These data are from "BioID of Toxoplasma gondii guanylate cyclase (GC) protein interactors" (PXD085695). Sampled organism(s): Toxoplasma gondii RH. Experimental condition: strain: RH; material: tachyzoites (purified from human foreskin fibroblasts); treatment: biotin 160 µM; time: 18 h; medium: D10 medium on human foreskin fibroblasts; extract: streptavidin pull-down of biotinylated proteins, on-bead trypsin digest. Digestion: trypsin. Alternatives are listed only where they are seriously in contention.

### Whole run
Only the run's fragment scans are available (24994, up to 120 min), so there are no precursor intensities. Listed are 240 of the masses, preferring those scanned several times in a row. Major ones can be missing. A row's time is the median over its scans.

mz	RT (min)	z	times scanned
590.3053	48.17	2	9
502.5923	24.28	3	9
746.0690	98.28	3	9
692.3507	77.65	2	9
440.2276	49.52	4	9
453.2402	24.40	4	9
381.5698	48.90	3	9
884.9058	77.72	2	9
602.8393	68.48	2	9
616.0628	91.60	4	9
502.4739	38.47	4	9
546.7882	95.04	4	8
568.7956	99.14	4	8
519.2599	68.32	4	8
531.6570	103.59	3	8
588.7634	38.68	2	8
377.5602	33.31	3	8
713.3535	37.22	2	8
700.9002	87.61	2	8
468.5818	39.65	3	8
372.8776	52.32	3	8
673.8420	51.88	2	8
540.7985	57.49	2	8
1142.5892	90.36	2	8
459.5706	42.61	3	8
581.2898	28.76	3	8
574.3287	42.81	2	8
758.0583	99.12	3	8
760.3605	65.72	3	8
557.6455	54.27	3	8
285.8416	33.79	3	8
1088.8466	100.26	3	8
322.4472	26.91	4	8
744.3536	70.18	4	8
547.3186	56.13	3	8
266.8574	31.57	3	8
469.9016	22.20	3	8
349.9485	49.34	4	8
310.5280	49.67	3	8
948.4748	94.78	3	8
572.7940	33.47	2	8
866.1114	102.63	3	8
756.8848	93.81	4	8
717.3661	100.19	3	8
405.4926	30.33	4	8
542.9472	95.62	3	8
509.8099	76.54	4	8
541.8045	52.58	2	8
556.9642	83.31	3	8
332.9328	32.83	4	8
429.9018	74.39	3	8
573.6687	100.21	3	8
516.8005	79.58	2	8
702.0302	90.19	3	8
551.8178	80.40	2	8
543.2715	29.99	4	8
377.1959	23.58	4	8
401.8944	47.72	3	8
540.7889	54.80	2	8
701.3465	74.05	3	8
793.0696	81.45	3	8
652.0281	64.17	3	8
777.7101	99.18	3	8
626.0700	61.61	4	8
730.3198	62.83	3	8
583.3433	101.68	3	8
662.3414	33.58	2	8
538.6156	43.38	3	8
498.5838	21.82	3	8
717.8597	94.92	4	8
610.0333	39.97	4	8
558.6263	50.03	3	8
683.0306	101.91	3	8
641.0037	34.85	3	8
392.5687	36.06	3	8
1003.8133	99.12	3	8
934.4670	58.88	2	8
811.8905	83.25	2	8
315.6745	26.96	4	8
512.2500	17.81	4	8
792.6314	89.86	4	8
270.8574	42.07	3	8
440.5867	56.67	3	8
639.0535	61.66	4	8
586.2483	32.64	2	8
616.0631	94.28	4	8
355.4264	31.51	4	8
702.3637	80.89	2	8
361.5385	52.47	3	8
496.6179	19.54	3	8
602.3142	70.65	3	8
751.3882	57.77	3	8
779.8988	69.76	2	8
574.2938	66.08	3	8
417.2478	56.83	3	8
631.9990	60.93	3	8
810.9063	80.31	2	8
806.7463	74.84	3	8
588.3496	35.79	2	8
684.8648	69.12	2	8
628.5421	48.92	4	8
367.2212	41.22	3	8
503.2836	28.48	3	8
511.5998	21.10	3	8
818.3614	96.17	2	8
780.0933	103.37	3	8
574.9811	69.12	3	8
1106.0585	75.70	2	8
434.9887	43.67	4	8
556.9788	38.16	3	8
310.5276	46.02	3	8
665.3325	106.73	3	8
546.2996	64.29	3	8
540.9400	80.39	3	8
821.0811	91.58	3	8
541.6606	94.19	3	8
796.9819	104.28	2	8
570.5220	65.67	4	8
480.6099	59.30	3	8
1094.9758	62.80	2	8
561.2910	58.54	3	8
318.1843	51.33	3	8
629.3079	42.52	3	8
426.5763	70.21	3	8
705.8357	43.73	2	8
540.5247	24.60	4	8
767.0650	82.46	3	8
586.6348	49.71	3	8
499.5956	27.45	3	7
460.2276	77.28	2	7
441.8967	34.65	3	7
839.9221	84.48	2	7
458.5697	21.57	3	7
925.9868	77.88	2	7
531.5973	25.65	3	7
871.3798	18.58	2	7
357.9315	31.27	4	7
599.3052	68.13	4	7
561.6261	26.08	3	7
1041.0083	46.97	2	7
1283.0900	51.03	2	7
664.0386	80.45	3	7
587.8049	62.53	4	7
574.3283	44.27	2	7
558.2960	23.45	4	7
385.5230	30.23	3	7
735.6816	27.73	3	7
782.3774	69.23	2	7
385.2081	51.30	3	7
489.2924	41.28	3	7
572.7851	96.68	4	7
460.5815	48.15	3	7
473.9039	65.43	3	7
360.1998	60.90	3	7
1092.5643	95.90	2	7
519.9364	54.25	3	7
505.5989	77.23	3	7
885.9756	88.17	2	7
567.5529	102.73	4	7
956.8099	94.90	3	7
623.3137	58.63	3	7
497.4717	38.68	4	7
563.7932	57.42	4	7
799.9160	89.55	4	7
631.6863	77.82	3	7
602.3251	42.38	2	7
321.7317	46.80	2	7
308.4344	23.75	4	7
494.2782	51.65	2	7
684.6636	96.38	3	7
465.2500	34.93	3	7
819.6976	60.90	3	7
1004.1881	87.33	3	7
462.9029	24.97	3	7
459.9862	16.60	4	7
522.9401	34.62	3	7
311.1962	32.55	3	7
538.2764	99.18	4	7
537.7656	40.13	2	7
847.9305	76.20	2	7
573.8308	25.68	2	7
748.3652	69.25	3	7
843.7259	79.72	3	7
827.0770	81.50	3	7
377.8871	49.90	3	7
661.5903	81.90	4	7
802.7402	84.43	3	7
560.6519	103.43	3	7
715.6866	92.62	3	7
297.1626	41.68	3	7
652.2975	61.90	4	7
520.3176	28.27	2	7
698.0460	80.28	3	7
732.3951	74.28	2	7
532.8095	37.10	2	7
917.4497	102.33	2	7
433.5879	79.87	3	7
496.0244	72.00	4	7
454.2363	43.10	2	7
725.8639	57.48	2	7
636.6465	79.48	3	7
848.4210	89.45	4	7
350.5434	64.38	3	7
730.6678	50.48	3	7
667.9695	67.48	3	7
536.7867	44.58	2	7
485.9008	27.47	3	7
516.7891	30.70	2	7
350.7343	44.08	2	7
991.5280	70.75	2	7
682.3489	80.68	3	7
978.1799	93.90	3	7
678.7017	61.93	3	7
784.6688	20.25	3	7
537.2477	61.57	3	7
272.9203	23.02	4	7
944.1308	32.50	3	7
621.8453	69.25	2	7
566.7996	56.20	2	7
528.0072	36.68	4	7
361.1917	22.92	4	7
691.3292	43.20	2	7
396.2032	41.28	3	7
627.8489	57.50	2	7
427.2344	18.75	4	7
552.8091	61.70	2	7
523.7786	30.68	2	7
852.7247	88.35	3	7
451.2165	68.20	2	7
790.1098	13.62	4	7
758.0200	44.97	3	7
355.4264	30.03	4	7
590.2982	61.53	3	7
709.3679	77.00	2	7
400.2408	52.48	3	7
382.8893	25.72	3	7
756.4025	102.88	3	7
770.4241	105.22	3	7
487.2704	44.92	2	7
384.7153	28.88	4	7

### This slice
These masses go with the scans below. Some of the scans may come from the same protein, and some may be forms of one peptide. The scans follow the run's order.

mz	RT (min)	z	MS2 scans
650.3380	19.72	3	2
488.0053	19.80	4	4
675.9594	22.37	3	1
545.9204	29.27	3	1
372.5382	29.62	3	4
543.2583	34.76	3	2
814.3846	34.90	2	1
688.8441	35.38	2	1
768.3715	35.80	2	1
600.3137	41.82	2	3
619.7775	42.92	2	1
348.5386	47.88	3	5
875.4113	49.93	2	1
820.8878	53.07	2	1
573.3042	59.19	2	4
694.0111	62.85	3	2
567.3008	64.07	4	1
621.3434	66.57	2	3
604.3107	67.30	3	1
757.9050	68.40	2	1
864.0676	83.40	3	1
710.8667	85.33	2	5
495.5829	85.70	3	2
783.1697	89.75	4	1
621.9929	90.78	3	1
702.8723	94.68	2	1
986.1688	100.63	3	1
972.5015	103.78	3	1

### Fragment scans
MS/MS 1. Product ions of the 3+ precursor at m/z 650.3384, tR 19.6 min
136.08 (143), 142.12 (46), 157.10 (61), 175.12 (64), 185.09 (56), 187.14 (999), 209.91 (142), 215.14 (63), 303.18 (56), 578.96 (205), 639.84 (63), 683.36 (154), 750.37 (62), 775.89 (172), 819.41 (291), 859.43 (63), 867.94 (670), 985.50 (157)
Top hit: TIPSNASHRPVGATAGEAGR
Confidence: good, 90%
Fragment matches: {"157.10": "internal-VG", "175.12": "y1", "185.09": "internal-PS", "187.14": "a2", "215.14": "b2", "303.18": "y3", "578.96": "y18³⁺", "639.84": "y13²⁺", "683.36": "y14²⁺", "775.89": "y16²⁺", "819.41": "y17²⁺", "859.43": "b18²⁺", "867.94": "y18²⁺", "985.50": "y11"}

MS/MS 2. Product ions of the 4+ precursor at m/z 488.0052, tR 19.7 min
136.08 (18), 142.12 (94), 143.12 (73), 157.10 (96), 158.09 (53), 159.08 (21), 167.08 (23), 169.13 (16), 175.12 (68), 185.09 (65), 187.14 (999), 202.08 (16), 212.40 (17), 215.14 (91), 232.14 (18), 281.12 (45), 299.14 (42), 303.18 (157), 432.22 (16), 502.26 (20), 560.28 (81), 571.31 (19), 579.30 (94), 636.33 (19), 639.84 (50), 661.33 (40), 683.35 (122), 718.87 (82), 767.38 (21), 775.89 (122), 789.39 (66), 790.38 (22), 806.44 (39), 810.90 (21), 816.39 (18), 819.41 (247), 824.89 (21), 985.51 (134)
Same neutral mass as scan 1, in a different charge state and at about the same time. Recurring here: that scan's b2, y1, y3, y11, y13²⁺, y14²⁺, y16²⁺ and y17²⁺.
Top hit: TIPSNASHRPVGATAGEAGR
Confidence: firm, 99%
Fragment matches: {"157.10": "internal-VG", "158.09": "y1-NH3", "159.08": "internal-AS", "167.08": "internal-PS-H2O", "175.12": "y1", "185.09": "internal-PS", "187.14": "a2", "202.08": "internal-SN", "215.14": "b2", "232.14": "y2", "281.12": "internal-PSN-H2O", "299.14": "internal-PSN", "303.18": "y3", "432.22": "y4", "560.28": "y6", "571.31": "y12²⁺", "636.33": "b13-NH3²⁺", "639.84": "y13²⁺", "661.33": "y7", "683.35": "y14²⁺", "718.87": "y15²⁺", "767.38": "y16-NH3²⁺", "775.89": "y16²⁺", "789.39": "y9", "790.38": "b8-H2O", "810.90": "y17-NH3²⁺", "819.41": "y17²⁺", "985.51": "y11"}

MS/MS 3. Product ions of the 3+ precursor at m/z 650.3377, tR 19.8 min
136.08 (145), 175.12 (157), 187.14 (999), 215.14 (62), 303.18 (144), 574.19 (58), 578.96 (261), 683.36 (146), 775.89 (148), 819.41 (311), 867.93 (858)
The same neutral mass as scan 2, in a different charge state and at about the same time. The peaks in common include that scan's b2, y1, y3, y14²⁺, y16²⁺ and y17²⁺.
Top hit: TIPSNASHRPVGATAGEAGR
Confidence: good, 90%
Fragment matches: {"175.12": "y1", "187.14": "a2", "215.14": "b2", "303.18": "y3", "578.96": "y18³⁺", "683.36": "y14²⁺", "775.89": "y16²⁺", "819.41": "y17²⁺", "867.93": "y18²⁺"}

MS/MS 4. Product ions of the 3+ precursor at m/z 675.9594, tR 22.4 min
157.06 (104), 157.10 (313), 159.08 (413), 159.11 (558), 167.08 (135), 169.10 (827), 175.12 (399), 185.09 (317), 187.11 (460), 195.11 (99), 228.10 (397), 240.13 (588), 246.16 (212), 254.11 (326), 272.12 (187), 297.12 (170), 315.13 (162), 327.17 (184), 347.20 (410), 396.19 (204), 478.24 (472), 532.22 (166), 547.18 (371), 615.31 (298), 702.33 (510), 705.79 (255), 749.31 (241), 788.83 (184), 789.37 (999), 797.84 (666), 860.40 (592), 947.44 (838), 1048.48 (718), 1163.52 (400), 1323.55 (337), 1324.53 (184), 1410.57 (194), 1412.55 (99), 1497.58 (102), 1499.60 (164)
Top hit: VSASSPSSC[+57.0215]DTSASSHMTAR
Confidence: firm, 99%
Fragment matches: {"157.10": "internal-SP-CO", "159.08": "internal-SA", "159.11": "a2", "167.08": "internal-SP-H2O", "169.10": "b2-H2O", "175.12": "y1", "185.09": "internal-SP", "187.11": "b2", "240.13": "b3-H2O", "246.16": "y2", "254.11": "internal-SSP-H2O", "272.12": "internal-SSP", "327.17": "b4-H2O", "347.20": "y3", "478.24": "y4", "547.18": "internal-PSSC[+57.0215]D", "615.31": "y5", "702.33": "y6", "705.79": "y13²⁺", "749.31": "y14²⁺", "788.83": "y15-H2O²⁺", "789.37": "y7", "797.84": "y15²⁺", "860.40": "y8", "947.44": "y9", "1048.48": "y10", "1163.52": "y11", "1323.55": "y12", "1324.53": "b14", "1410.57": "y13", "1497.58": "y14"}

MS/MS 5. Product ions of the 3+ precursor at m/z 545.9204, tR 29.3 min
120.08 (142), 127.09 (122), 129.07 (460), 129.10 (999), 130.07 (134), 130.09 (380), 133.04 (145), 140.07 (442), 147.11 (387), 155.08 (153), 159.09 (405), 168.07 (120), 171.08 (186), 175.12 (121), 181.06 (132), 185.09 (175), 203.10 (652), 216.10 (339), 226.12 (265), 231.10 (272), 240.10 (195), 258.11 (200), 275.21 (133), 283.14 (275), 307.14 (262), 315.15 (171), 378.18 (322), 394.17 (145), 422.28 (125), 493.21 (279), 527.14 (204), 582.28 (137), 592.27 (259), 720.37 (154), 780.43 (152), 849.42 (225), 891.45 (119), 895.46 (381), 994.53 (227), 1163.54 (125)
Top hit: TNEQWQEKVDAC[+57.0215]K
Confidence: firm, 99%
Fragment matches: {"129.10": "y1-H2O", "130.09": "y1-NH3", "133.04": "C(cam) immonium", "147.11": "y1", "159.09": "W immonium", "216.10": "b2", "307.14": "y2", "378.18": "y3", "493.21": "y4", "582.28": "y9²⁺", "592.27": "y5", "720.37": "y6", "849.42": "y7", "1163.54": "y9"}
Probable co-eluting peptide: TEQGPQVDETQFKK, 3+, precursor 545.61. Ions: b2 231.10, y2 275.21, y3 422.28, y6 780.43, y7 895.46, y8 994.53

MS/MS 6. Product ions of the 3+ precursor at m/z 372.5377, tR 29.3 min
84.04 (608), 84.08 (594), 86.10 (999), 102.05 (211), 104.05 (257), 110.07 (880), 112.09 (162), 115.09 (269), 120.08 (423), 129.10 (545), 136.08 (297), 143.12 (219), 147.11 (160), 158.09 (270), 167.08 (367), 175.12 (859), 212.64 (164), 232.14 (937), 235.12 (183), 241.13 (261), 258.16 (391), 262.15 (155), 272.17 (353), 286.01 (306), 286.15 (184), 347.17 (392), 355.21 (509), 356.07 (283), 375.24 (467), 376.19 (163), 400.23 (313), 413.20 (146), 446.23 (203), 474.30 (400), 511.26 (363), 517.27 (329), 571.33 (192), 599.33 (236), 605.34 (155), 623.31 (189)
Top hit: TRPPFAVDGR
Confidence: firm, 99%
Fragment matches: {"112.09": "R-NH3 immonium", "120.08": "F immonium", "158.09": "y1-NH3", "175.12": "y1", "232.14": "y2", "241.13": "b2-NH3", "258.16": "b2", "347.17": "y3", "355.21": "b3", "446.23": "y4", "517.27": "y5", "571.33": "a5", "599.33": "b5"}
Probable co-eluting peptide: REPQMVSLR, 3+, precursor 372.54. Ions: b2 286.15, y3 375.24, y4 474.30, b4 511.26, y5 605.34

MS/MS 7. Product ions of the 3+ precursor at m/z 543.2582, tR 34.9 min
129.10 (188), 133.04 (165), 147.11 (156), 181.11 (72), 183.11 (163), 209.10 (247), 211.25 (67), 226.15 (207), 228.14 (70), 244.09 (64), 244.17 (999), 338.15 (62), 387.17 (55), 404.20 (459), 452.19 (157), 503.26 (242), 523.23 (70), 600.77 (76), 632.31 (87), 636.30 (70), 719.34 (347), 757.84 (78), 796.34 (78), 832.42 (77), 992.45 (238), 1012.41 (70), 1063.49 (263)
Top hit: INEAHAC[+57.0215]LSEVC[+57.0215]PK
Confidence: firm, 99%
Fragment matches: {"129.10": "y1-H2O", "133.04": "C(cam) immonium", "147.11": "y1", "181.11": "internal-AH-CO", "209.10": "internal-AH", "226.15": "y2-H2O", "228.14": "b2", "244.09": "internal-NE", "244.17": "y2", "338.15": "internal-EAH", "387.17": "y3-NH3", "404.20": "y3", "452.19": "internal-NEAH", "503.26": "y4", "600.77": "y10²⁺", "632.31": "y5", "636.30": "b6", "719.34": "y6", "757.84": "y13²⁺", "796.34": "b7", "832.42": "y7", "992.45": "y8", "1063.49": "y9"}

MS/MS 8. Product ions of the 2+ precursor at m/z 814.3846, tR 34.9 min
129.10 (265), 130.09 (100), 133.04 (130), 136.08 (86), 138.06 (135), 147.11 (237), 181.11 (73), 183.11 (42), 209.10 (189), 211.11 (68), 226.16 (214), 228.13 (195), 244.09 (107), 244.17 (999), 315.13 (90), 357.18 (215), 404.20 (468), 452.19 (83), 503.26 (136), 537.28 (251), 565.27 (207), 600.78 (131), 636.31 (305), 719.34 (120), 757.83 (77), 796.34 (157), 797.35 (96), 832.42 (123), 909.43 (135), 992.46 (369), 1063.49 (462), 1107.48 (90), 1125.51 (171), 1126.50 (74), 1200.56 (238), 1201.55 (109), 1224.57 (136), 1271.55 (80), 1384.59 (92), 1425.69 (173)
Same neutral mass as scan 7, in a different charge state and at about the same time. Shared peaks include that scan's y3, y4, y6, y7, y8, y9, y10²⁺ and y13²⁺.
Top hit: INEAHAC[+57.0215]LSEVC[+57.0215]PK
Confidence: firm, 99%
Fragment matches: {"129.10": "y1-H2O", "130.09": "y1-NH3", "133.04": "C(cam) immonium", "147.11": "y1", "181.11": "internal-AH-CO", "209.10": "internal-AH", "211.11": "b2-NH3", "226.16": "y2-H2O", "228.13": "b2", "244.09": "internal-NE", "244.17": "y2", "315.13": "internal-NEA", "357.18": "b3", "404.20": "y3", "452.19": "internal-NEAH", "503.26": "y4", "537.28": "a5", "565.27": "b5", "600.78": "y10²⁺", "636.31": "b6", "719.34": "y6", "757.83": "y13²⁺", "796.34": "b7", "832.42": "y7", "909.43": "b8", "992.46": "y8", "1063.49": "y9", "1107.48": "b10-H2O", "1125.51": "b10", "1200.56": "y10", "1224.57": "b11", "1384.59": "b12"}

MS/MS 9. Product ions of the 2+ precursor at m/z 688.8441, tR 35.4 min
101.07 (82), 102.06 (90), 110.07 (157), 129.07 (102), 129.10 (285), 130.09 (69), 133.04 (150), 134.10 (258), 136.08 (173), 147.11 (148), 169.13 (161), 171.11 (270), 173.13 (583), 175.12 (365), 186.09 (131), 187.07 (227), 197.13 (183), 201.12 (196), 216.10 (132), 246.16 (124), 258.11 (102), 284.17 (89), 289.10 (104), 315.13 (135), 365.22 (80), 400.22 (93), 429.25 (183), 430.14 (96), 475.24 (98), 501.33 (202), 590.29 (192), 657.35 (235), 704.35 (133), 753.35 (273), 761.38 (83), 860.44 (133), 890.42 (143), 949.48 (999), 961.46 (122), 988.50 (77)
Top hit: LGAGEPVYSQEAR
Confidence: firm, 99%
Fragment matches: {"101.07": "Q immonium", "102.06": "E immonium", "136.08": "Y immonium", "171.11": "b2", "175.12": "y1", "186.09": "internal-GAG", "246.16": "y2", "258.11": "internal-AGE", "315.13": "internal-GAGE", "475.24": "y8²⁺", "590.29": "y5", "753.35": "y6", "949.48": "y8"}

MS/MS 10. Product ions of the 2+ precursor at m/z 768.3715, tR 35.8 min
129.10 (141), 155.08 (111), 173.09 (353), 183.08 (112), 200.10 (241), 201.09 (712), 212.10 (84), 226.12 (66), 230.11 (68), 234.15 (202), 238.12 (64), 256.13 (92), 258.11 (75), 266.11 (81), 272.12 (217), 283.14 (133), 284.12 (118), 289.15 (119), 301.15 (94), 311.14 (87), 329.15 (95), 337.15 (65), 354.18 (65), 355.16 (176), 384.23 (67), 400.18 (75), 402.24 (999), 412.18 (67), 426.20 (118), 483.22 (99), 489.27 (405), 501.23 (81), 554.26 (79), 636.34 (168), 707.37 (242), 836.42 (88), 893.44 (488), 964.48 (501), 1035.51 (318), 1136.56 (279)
Top hit: AEAQTAAGEAFSPASK
Confidence: firm, 99%
Fragment matches: {"129.10": "y1-H2O", "173.09": "a2", "183.08": "b2-H2O", "200.10": "internal-AQ", "201.09": "b2", "212.10": "internal-QT-H2O", "230.11": "internal-QT", "234.15": "y2", "238.12": "internal-SPA-H2O", "256.13": "internal-SPA", "258.11": "internal-AGE", "272.12": "b3", "283.14": "internal-AQT-H2O", "301.15": "internal-AQT", "311.14": "internal-EAQ-H2O", "329.15": "internal-EAQ", "384.23": "y4-H2O", "400.18": "b4", "402.24": "y4", "483.22": "b5-H2O", "489.27": "y5", "501.23": "b5", "554.26": "b6-H2O", "636.34": "y6", "707.37": "y7", "836.42": "y8", "893.44": "y9", "964.48": "y10", "1035.51": "y11", "1136.56": "y12"}

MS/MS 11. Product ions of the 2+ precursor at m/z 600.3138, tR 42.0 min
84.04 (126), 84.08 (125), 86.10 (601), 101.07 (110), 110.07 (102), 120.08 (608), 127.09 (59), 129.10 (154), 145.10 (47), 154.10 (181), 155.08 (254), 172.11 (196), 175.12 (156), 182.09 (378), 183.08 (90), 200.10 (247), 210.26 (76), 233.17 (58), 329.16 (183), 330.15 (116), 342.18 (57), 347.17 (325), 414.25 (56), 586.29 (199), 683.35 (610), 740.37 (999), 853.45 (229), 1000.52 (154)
Top hit: QAFLGPPENAR
Confidence: firm, 99%
Fragment matches: {"84.04": "E-H2O immonium", "86.10": "L/I immonium", "101.07": "a1", "120.08": "F immonium", "127.09": "internal-GP-CO", "155.08": "internal-GP", "172.11": "a2", "175.12": "y1", "182.09": "b2-H2O", "183.08": "b2-NH3", "200.10": "b2", "329.16": "b3-H2O", "330.15": "b3-NH3", "342.18": "y6²⁺", "347.17": "b3", "586.29": "y5", "683.35": "y6", "740.37": "y7", "853.45": "y8", "1000.52": "y9"}

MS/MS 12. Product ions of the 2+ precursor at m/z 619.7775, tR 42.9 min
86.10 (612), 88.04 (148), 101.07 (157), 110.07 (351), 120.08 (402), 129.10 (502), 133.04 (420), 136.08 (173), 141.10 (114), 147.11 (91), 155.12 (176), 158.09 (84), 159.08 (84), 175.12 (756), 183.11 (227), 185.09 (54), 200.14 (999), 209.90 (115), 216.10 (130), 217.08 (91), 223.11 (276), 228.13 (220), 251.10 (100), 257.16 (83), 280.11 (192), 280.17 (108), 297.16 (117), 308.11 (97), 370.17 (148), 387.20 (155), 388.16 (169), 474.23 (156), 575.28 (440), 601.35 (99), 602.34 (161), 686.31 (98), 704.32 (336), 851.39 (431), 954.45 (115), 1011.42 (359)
Top hit: NLC[+57.0215]FETSPDR
Confidence: firm, 99%
Fragment matches: {"86.10": "L/I immonium", "88.04": "D immonium", "120.08": "F immonium", "133.04": "C(cam) immonium", "158.09": "y1-NH3", "175.12": "y1", "185.09": "internal-SP", "200.14": "a2", "228.13": "b2", "280.11": "internal-C[+57.0215]F-CO", "308.11": "internal-C[+57.0215]F", "370.17": "y3-NH3", "387.20": "y3", "388.16": "b3", "474.23": "y4", "575.28": "y5", "686.31": "y6-H2O", "704.32": "y6", "851.39": "y7", "1011.42": "y8"}

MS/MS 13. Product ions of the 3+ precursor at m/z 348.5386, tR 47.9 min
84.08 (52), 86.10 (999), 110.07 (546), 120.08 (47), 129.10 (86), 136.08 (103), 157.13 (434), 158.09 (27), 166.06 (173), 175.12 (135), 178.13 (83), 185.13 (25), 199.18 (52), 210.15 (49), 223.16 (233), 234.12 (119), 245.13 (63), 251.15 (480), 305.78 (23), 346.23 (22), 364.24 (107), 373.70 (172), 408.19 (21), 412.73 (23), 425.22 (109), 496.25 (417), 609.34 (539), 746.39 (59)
Top hit: ALLHLAYSR
Confidence: firm, 99%
Fragment matches: {"86.10": "L/I immonium", "110.07": "H immonium", "136.08": "Y immonium", "157.13": "a2", "158.09": "y1-NH3", "175.12": "y1", "185.13": "b2", "223.16": "internal-LH-CO", "245.13": "y2-NH3", "251.15": "internal-LH", "364.24": "internal-LLH", "373.70": "y6²⁺", "408.19": "y3-NH3", "425.22": "y3", "496.25": "y4", "609.34": "y5", "746.39": "y6"}

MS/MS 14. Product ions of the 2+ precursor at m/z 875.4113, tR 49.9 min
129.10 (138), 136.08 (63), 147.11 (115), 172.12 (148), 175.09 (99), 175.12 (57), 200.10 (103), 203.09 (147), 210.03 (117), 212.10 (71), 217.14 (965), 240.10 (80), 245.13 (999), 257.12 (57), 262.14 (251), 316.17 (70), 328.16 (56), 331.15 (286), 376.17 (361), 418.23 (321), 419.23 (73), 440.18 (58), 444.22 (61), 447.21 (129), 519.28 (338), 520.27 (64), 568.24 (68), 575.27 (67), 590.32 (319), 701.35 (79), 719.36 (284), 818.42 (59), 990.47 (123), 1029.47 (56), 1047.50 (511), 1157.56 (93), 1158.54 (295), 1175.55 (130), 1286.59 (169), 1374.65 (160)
Top hit: MLMAQQGDGVEATGVDK
Confidence: firm, 99%
Fragment matches: {"129.10": "y1-H2O", "147.11": "y1", "175.09": "internal-MA-CO", "200.10": "internal-AQ", "203.09": "internal-MA", "217.14": "a2", "245.13": "b2", "257.12": "internal-QQ", "262.14": "y2", "316.17": "internal-LMA", "328.16": "internal-AQQ", "331.15": "internal-MAQ", "376.17": "b3", "418.23": "y4", "447.21": "b4", "519.28": "y5", "575.27": "b5", "590.32": "y6", "701.35": "y7-H2O", "719.36": "y7", "818.42": "y8", "990.47": "y10", "1047.50": "y11", "1158.54": "y12-NH3", "1175.55": "y12", "1286.59": "y13-NH3", "1374.65": "y14"}

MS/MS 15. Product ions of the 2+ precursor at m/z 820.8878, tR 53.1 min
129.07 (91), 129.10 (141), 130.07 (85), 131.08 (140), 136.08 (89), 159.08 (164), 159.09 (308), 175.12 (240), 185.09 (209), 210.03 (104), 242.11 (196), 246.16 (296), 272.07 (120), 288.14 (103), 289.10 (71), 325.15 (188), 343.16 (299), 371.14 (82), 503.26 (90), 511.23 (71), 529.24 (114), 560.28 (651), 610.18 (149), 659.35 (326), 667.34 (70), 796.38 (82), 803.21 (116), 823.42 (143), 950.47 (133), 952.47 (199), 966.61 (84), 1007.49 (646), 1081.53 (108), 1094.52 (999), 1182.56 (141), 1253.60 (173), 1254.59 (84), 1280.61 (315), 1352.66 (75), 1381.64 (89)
Top hit: QC[+57.0215]VATEGVESEYIR
Confidence: firm, 99%
Fragment matches: {"136.08": "Y immonium", "175.12": "y1", "272.07": "b2-NH3", "289.10": "b2", "371.14": "b3-NH3", "667.34": "y5", "796.38": "y6", "952.47": "y8", "1081.53": "y9", "1182.56": "y10", "1253.60": "y11", "1352.66": "y12"}

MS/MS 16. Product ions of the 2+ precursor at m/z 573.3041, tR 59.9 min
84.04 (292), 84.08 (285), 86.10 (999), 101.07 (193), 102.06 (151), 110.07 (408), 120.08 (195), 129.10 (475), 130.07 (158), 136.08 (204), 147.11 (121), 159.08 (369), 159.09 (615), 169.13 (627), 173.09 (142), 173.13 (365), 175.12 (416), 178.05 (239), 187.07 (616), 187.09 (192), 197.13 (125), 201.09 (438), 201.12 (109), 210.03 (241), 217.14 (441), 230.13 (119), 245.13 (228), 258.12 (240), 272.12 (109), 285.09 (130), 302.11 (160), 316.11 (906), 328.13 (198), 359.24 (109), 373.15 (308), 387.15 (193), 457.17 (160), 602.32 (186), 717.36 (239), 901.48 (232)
Top hit: LMAIDQDALR
Confidence: firm, 99%
Fragment matches: {"84.04": "Q-NH3 immonium", "86.10": "L/I immonium", "101.07": "Q immonium", "175.12": "y1", "217.14": "a2", "245.13": "b2", "359.24": "y3", "602.32": "y5", "717.36": "y6", "901.48": "y8"}

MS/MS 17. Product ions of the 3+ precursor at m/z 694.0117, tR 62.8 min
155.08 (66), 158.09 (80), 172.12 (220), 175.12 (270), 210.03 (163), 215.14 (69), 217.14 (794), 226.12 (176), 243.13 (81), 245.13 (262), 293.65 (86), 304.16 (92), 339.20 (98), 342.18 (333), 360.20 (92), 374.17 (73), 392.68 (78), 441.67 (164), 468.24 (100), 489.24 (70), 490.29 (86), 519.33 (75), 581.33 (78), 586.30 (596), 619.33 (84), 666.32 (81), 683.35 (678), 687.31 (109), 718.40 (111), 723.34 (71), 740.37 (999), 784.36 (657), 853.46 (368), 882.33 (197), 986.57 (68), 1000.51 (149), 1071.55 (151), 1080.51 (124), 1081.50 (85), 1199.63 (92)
Compared with scan 11, this peptide measures about 880.40 Da heavier. Recurring here: that scan's y1, y5, y6, y6²⁺, y7 and y8. Shifted by that mass: that scan's b2 to 1080.51 (b9 here).
Top hit: MLETYDKQAFLGPPENAR
Confidence: firm, 99%
Fragment matches: {"155.08": "internal-GP", "158.09": "y1-NH3", "175.12": "y1", "215.14": "internal-LE-CO", "217.14": "a2", "243.13": "internal-LE", "245.13": "b2", "293.65": "y5²⁺", "342.18": "y6²⁺", "360.20": "y3", "374.17": "b3", "489.24": "y4", "586.30": "y5", "666.32": "y6-NH3", "683.35": "y6", "723.34": "y7-NH3", "740.37": "y7", "853.46": "y8", "1071.55": "y10", "1080.51": "b9"}

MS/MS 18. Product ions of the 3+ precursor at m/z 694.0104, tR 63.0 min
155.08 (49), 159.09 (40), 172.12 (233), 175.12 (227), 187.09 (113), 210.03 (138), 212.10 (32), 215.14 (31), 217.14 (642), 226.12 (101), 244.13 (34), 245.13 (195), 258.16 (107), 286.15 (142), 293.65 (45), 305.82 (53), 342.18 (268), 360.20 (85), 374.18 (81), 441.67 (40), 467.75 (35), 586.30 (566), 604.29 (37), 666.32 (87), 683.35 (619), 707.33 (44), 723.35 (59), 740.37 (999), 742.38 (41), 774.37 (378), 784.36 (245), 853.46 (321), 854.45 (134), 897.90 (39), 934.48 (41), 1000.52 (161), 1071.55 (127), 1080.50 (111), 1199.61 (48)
The same precursor as scan 17 and at about the same time. Recurring here: scan 17's y3, y5, y5²⁺, y6, y6²⁺, y7, y8 and y10.
Top hit: MLETYDKQAFLGPPENAR
Confidence: firm, 99%
Fragment matches: {"155.08": "internal-GP", "175.12": "y1", "217.14": "a2", "244.13": "internal-DK", "245.13": "b2", "293.65": "y5²⁺", "342.18": "y6²⁺", "360.20": "y3", "374.18": "b3", "586.30": "y5", "666.32": "y6-NH3", "683.35": "y6", "723.35": "y7-NH3", "740.37": "y7", "853.46": "y8", "1000.52": "y9", "1071.55": "y10", "1080.50": "b9", "1199.61": "y11"}

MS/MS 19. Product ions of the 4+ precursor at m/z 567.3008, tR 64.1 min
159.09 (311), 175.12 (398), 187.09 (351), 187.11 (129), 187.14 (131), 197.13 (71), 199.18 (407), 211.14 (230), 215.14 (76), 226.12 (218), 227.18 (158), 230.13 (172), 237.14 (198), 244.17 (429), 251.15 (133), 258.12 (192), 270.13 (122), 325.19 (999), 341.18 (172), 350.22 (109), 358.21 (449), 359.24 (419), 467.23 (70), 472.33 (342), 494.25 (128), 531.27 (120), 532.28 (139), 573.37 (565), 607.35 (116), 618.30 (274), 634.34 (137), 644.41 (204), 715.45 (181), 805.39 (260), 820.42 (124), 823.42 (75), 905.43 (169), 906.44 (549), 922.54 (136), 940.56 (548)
Top hit: AWVHLTDC[+57.0215]QSKPQAATLALR
Confidence: firm, 99%
Fragment matches: {"159.09": "W immonium", "175.12": "y1", "187.14": "internal-LT-CO", "197.13": "internal-LT-H2O", "215.14": "internal-LT", "226.12": "internal-PQ", "230.13": "a2", "237.14": "internal-VH", "251.15": "internal-HL", "258.12": "b2", "350.22": "internal-VHL", "359.24": "y3", "467.23": "internal-HLTD", "472.33": "y4", "494.25": "b4", "573.37": "y5", "644.41": "y6", "715.45": "y7", "823.42": "b7", "940.56": "y9"}

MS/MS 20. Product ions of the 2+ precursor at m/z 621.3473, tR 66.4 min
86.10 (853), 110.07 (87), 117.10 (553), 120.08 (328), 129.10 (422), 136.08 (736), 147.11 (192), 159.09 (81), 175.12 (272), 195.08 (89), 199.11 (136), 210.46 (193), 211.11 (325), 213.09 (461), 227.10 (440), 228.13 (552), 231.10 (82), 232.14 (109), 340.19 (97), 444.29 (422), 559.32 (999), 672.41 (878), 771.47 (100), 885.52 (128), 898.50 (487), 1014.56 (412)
Top hit: VQENVIDLVGR
Confidence: firm, 99%
Fragment matches: {"86.10": "L/I immonium", "175.12": "y1", "211.11": "b2-NH3", "228.13": "b2", "232.14": "y2", "444.29": "y4", "559.32": "y5", "672.41": "y6", "771.47": "y7", "885.52": "y8", "1014.56": "y9"}

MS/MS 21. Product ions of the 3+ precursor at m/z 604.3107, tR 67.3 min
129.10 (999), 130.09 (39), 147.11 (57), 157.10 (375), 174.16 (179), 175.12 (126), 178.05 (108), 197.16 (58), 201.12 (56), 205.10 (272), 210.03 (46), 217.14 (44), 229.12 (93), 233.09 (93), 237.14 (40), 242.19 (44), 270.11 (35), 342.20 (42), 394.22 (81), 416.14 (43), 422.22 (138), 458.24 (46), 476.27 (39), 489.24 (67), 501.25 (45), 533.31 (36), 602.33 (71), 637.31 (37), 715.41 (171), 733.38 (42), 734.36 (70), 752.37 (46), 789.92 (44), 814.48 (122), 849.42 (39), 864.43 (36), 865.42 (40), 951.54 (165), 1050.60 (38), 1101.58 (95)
Top hit: TMIDGNEVHVIIAQDR
Confidence: firm, 99%
Fragment matches: {"175.12": "y1", "205.10": "a2", "233.09": "b2", "416.14": "internal-DGNE", "476.27": "y8²⁺", "489.24": "y4", "602.33": "y5", "715.41": "y6", "733.38": "y13²⁺", "752.37": "b14-H2O²⁺", "789.92": "y14²⁺", "814.48": "y7", "951.54": "y8", "1050.60": "y9"}

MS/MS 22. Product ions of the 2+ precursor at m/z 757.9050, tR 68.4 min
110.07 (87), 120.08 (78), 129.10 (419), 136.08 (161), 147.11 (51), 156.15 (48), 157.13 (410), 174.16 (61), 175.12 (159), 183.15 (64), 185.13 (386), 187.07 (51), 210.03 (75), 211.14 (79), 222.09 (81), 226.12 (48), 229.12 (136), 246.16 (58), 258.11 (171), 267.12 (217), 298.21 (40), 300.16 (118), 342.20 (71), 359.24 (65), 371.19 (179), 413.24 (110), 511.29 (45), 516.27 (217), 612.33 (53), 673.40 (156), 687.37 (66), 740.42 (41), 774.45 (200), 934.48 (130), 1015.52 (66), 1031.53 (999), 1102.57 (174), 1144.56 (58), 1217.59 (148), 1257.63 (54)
Top hit: ALLDAPC[+57.0215]TGSGIIAR
Confidence: firm, 99%
Fragment matches: {"157.13": "a2", "175.12": "y1", "185.13": "b2", "187.07": "internal-DA", "229.12": "internal-LD", "246.16": "y2", "298.21": "b3", "300.16": "internal-LDA", "342.20": "internal-LLD", "359.24": "y3", "413.24": "b4", "516.27": "y10²⁺", "673.40": "y7", "774.45": "y8", "934.48": "y9", "1031.53": "y10", "1102.57": "y11", "1217.59": "y12"}

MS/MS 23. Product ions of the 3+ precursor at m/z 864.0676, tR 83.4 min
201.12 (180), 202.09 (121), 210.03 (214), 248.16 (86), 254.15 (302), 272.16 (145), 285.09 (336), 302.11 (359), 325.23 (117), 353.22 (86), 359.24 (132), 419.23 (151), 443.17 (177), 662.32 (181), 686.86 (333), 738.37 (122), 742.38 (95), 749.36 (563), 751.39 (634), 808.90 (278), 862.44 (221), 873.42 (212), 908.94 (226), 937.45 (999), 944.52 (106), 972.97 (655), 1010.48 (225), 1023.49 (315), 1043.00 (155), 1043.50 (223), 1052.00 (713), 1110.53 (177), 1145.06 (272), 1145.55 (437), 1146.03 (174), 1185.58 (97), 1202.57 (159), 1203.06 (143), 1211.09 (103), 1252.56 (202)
Top hit: WDWGTAGAEDEGLTEAERQELAR
Confidence: firm, 99%
Fragment matches: {"254.15": "internal-GLT-H2O", "272.16": "internal-GLT", "302.11": "b2", "359.24": "y3", "686.86": "y12²⁺", "742.38": "y13-H2O²⁺", "751.39": "y13²⁺", "808.90": "y14²⁺", "873.42": "y15²⁺", "908.94": "y16²⁺", "937.45": "y17²⁺", "972.97": "y18²⁺", "1023.49": "y19²⁺", "1043.00": "y20-H2O²⁺", "1043.50": "y20-NH3²⁺", "1052.00": "y20²⁺", "1185.58": "y10-NH3"}

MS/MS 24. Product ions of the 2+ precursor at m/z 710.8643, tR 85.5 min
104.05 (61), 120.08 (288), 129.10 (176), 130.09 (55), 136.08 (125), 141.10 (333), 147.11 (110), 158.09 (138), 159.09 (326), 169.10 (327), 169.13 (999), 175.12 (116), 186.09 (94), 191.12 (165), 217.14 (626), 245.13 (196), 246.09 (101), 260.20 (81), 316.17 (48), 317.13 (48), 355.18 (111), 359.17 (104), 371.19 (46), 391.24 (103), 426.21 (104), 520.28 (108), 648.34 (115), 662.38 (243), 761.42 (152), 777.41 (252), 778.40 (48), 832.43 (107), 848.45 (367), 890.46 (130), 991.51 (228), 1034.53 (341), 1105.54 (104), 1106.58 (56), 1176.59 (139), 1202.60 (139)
Top hit: LMNATEIQEMLK
Confidence: firm, 99%
Fragment matches: {"104.05": "M immonium", "129.10": "y1-H2O", "130.09": "y1-NH3", "147.11": "y1", "217.14": "a2", "245.13": "b2", "260.20": "y2", "317.13": "internal-MNA", "359.17": "b3", "371.19": "internal-EIQ", "391.24": "y3", "520.28": "y4", "648.34": "y5", "761.42": "y6", "890.46": "y7", "991.51": "y8", "1176.59": "y10"}
Probable co-eluting peptide: AFPAWADTSVLSR, 2+, precursor 710.87. Ions: y1 175.12, b3 316.17, y6 662.38, y7 777.41, y8 848.45, y9 1034.53

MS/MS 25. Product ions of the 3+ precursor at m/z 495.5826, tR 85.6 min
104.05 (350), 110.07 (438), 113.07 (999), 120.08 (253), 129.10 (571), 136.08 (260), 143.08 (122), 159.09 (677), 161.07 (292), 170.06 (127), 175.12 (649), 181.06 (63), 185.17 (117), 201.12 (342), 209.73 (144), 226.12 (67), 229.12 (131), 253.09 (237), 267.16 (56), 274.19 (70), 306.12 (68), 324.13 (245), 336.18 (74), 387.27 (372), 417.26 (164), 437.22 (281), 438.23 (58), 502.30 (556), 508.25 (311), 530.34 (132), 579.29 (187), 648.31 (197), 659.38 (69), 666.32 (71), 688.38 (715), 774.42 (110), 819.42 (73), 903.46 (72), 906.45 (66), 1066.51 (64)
Top hit: HDAIAASMWDLVR
Confidence: firm, 99%
Fragment matches: {"104.05": "M immonium", "110.07": "H immonium", "143.08": "internal-AA", "159.09": "W immonium", "175.12": "y1", "201.12": "internal-DL-CO", "229.12": "internal-DL", "253.09": "b2", "274.19": "y2", "306.12": "b3-H2O", "324.13": "b3", "336.18": "y5-NH3²⁺", "387.27": "y3", "437.22": "b4", "502.30": "y4", "508.25": "b5", "579.29": "b6", "648.31": "b7-H2O", "666.32": "b7", "688.38": "y5", "819.42": "y6", "906.45": "y7"}

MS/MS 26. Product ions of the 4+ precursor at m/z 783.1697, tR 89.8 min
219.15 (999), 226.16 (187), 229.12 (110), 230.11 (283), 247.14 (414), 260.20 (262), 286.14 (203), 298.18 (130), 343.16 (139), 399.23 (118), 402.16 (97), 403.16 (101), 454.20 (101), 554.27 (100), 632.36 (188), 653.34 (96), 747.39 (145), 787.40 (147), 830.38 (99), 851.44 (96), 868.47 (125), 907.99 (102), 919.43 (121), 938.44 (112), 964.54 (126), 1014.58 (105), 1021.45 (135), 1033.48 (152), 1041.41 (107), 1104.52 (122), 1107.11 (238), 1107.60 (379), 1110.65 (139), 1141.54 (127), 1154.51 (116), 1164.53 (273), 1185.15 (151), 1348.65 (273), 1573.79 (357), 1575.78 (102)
Top hit: FVTQGDLGVGEVLLKPKPFANGDDSGVEIK
Confidence: good, 90%
Fragment matches: {"219.15": "a2", "226.16": "internal-KP", "229.12": "internal-DL", "230.11": "internal-TQ", "247.14": "b2", "260.20": "y2", "286.14": "internal-GDL", "343.16": "internal-GDLG", "399.23": "internal-GEVL", "402.16": "internal-TQGD", "632.36": "y6", "747.39": "y7", "787.40": "y15²⁺", "851.44": "y16²⁺", "907.99": "y17²⁺", "919.43": "y9", "964.54": "y18²⁺", "1033.48": "y10", "1104.52": "y11", "1107.11": "y21²⁺", "1185.15": "y23²⁺", "1348.65": "y13", "1573.79": "y15"}

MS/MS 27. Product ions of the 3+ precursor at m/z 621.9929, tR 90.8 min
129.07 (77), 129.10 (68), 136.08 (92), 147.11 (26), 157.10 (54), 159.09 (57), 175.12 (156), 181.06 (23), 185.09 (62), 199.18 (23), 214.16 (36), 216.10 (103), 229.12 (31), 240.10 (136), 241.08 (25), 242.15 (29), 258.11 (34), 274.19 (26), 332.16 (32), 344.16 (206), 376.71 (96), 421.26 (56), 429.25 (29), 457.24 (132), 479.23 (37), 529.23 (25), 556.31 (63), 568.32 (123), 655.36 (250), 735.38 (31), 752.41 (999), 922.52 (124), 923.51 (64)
Top hit: SQQIVEQEGLPSFFVR
Confidence: firm, 99%
Fragment matches: {"157.10": "internal-PS-CO", "175.12": "y1", "185.09": "internal-PS", "214.16": "internal-QI-CO", "216.10": "b2", "229.12": "internal-VE", "240.10": "internal-EQ-H2O", "242.15": "internal-QI", "258.11": "internal-EQ", "274.19": "y2", "332.16": "internal-PSF", "344.16": "b3", "376.71": "y6²⁺", "421.26": "y3", "429.25": "a4", "457.24": "b4", "479.23": "internal-PSFF", "556.31": "b5", "568.32": "y4", "655.36": "y5", "735.38": "y6-NH3", "752.41": "y6", "922.52": "y8"}

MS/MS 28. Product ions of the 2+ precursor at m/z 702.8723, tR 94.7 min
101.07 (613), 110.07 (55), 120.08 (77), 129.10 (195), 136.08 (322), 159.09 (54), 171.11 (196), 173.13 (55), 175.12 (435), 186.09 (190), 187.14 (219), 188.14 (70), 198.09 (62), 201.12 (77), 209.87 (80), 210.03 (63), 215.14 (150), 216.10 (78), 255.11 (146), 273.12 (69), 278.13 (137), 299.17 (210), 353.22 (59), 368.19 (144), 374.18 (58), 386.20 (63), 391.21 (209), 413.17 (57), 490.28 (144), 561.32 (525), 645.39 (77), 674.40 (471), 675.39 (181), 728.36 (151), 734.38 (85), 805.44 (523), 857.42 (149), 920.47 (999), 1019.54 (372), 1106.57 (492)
Top hit: LGQSVDMIAVLCR
Confidence: firm, 99%
Fragment matches: {"101.07": "Q immonium", "171.11": "b2", "175.12": "y1", "186.09": "internal-GQ", "198.09": "internal-QS-H2O", "216.10": "internal-QS", "255.11": "internal-GQS-H2O", "273.12": "internal-GQS", "278.13": "y2", "299.17": "b3", "368.19": "b4-H2O", "374.18": "y3-NH3", "386.20": "b4", "391.21": "y3", "490.28": "y4", "561.32": "y5", "674.40": "y6", "805.44": "y7", "920.47": "y8", "1019.54": "y9", "1106.57": "y10"}

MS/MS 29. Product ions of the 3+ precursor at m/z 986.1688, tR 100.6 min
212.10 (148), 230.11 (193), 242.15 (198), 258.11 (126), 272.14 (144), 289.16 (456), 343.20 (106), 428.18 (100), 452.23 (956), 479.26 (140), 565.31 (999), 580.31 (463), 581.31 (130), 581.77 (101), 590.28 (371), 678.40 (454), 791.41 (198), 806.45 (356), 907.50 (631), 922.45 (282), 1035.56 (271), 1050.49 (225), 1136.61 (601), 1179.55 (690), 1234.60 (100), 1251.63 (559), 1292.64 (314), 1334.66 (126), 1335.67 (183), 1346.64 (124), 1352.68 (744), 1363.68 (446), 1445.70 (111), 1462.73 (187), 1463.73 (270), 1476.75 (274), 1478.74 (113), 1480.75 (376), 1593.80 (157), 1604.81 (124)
Top hit: DLLHTPNMQELALQTDTQTQILYNR
Confidence: firm, 99%
Fragment matches: {"212.10": "internal-PN", "230.11": "internal-QT", "242.15": "internal-LQ", "258.11": "internal-QE", "272.14": "y2-NH3", "289.16": "y2", "343.20": "internal-LQT", "452.23": "y3", "479.26": "b4", "565.31": "y4", "580.31": "b5", "581.77": "b10-NH3²⁺", "590.28": "b10²⁺", "678.40": "y5", "791.41": "b7", "806.45": "y6", "907.50": "y7", "922.45": "b8", "1035.56": "y8", "1136.61": "y9", "1179.55": "b10", "1234.60": "y10-NH3", "1251.63": "y10", "1292.64": "b11", "1335.67": "a12", "1346.64": "b12-NH3", "1352.68": "y11", "1363.68": "b12", "1462.73": "y12-H2O", "1463.73": "y12-NH3", "1476.75": "b13", "1478.74": "parent²⁺", "1480.75": "y12", "1604.81": "b14"}

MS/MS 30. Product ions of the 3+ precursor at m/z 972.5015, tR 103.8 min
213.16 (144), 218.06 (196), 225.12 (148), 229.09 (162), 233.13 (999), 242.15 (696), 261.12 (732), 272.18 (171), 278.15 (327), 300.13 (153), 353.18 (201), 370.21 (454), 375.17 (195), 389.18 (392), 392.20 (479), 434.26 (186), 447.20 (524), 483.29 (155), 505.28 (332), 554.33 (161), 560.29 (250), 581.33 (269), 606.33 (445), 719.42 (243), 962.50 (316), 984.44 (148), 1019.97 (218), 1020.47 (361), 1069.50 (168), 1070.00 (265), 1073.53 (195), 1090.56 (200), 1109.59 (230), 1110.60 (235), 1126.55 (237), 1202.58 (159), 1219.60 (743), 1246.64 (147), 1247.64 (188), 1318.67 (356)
Top hit: LQQLASTLTENVNNAVEQNELTLNMK
Confidence: firm, 99%
Fragment matches: {"225.12": "b2-NH3", "229.09": "internal-NN", "242.15": "b2", "261.12": "y2-NH3", "278.15": "y2", "300.13": "internal-NNA", "353.18": "b3-NH3", "370.21": "b3", "375.17": "y3-NH3", "392.20": "y3", "483.29": "b4", "505.28": "y4", "554.33": "b5", "606.33": "y5", "962.50": "y8", "1073.53": "y9-NH3", "1090.56": "y9", "1202.58": "y10-NH3", "1219.60": "y10", "1318.67": "y11"}
Probable co-eluting peptide: GC[+57.0215]PYWIVAC[+57.0215]NTDETHSAEQIFSSLK, 3+, precursor 971.78. Ions: b2 218.06, y4 434.26, y5 581.33, y10 1109.59, y11 1246.64

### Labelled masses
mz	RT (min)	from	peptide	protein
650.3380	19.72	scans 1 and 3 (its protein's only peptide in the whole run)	TIPSNASHRPVGATAGEAGR	Clathrin coat assembly protein, putative (B9QKM4) (rests on one peptide)
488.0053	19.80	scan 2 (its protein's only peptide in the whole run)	TIPSNASHRPVGATAGEAGR	Clathrin coat assembly protein, putative (B9QKM4) (rests on one peptide)
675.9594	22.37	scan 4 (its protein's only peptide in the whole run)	VSASSPSSC[+57.0215]DTSASSHMTAR	phosphoserine phosphatase (A0A0F7UV54) (rests on one peptide)
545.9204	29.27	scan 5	TNEQWQEKVDAC[+57.0215]K	Eukaryotic translation initiation factor 3 subunit C (A0A0F7UU03)
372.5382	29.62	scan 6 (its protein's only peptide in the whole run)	TRPPFAVDGR	Nuclear factor NF4 (B9Q033) (rests on one peptide)
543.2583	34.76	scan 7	INEAHAC[+57.0215]LSEVC[+57.0215]PK	Eukaryotic translation initiation factor 3 subunit C (A0A0F7UU03)
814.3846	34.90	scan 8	INEAHAC[+57.0215]LSEVC[+57.0215]PK	Eukaryotic translation initiation factor 3 subunit C (A0A0F7UU03)
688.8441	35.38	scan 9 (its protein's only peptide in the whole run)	LGAGEPVYSQEAR	SAC3/GANP/THP3 conserved domain-containing protein (A0A0F7UTL9) (rests on one peptide)
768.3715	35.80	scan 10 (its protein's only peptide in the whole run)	AEAQTAAGEAFSPASK	Elongation of fatty acids protein (B9QJ09) (rests on one peptide)
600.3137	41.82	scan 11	QAFLGPPENAR	Eukaryotic translation initiation factor 3 subunit C (A0A0F7UU03)
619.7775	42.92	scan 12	NLC[+57.0215]FETSPDR	RNA binding motif-containing protein (B9PHX5)
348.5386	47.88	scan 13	ALLHLAYSR	Eukaryotic translation initiation factor 3 subunit C (A0A0F7UU03)
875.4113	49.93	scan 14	MLMAQQGDGVEATGVDK	Putative U2 small nuclear ribonucleoprotein family protein (B9QFB9)
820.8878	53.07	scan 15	QC[+57.0215]VATEGVESEYIR	Putative U2 small nuclear ribonucleoprotein family protein (B9QFB9)
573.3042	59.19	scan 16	LMAIDQDALR	DNA sliding clamp PCNA (B9PPR0)
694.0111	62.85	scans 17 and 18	MLETYDKQAFLGPPENAR	Eukaryotic translation initiation factor 3 subunit C (A0A0F7UU03)
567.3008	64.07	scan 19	AWVHLTDC[+57.0215]QSKPQAATLALR	Eukaryotic translation initiation factor 3 subunit C (A0A0F7UU03)
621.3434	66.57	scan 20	VQENVIDLVGR	Putative U2 small nuclear ribonucleoprotein family protein (B9QFB9)
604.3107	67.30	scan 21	TMIDGNEVHVIIAQDR	RNA binding motif-containing protein (B9PHX5)
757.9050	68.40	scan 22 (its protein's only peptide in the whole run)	ALLDAPC[+57.0215]TGSGIIAR	NOL1/NOP2/sun family domain-containing protein (B9PTZ1) (rests on one peptide)
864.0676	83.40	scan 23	WDWGTAGAEDEGLTEAERQELAR	Putative U2 small nuclear ribonucleoprotein family protein (B9QFB9)
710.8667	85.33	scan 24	LMNATEIQEMLK	Eukaryotic translation initiation factor 3 subunit C (A0A0F7UU03)
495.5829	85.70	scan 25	HDAIAASMWDLVR	Eukaryotic translation initiation factor 3 subunit C (A0A0F7UU03)
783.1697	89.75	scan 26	FVTQGDLGVGEVLLKPKPFANGDDSGVEIK	DNA sliding clamp PCNA (B9PPR0)
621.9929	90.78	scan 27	SQQIVEQEGLPSFFVR	Eukaryotic translation initiation factor 3 subunit C (A0A0F7UU03)
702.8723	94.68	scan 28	LGQSVDMIAVLCR	Eukaryotic translation initiation factor 3 subunit C (A0A0F7UU03)
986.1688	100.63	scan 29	DLLHTPNMQELALQTDTQTQILYNR	Eukaryotic translation initiation factor 3 subunit C (A0A0F7UU03)
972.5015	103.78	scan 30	LQQLASTLTENVNNAVEQNELTLNMK	Eukaryotic translation initiation factor 3 subunit C (A0A0F7UU03)

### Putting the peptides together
- Scans 5, 7, 8, 11, 13, 17, 18, 19, 24, 25, 27, 28, 29 and 30: 12 peptides of Eukaryotic translation initiation factor 3 subunit C (BN1205_013330, A0A0F7UU03). These scans cover residues 105-120, 160-172, 474-506, 515-527, 568-576, 587-611, 626-639, 715-732, 763-774 and 846-871 of its 1104 residues.
- Scans 12 and 21: 2 peptides of RNA binding motif-containing protein (BN1205_017920, B9PHX5). These scans cover residues 11-20 and 69-84 of its 208 residues.
- Scans 14, 15, 20 and 23: 4 peptides of Putative U2 small nuclear ribonucleoprotein family protein (BN1205_044490, B9QFB9). These scans cover residues 83-99, 194-216, 875-888 and 1113-1123 of its 1386 residues.
- Scans 16 and 26: 2 peptides of DNA sliding clamp PCNA (BN1205_004340, B9PPR0). These scans cover residues 118-127 and 171-200 of its 317 residues.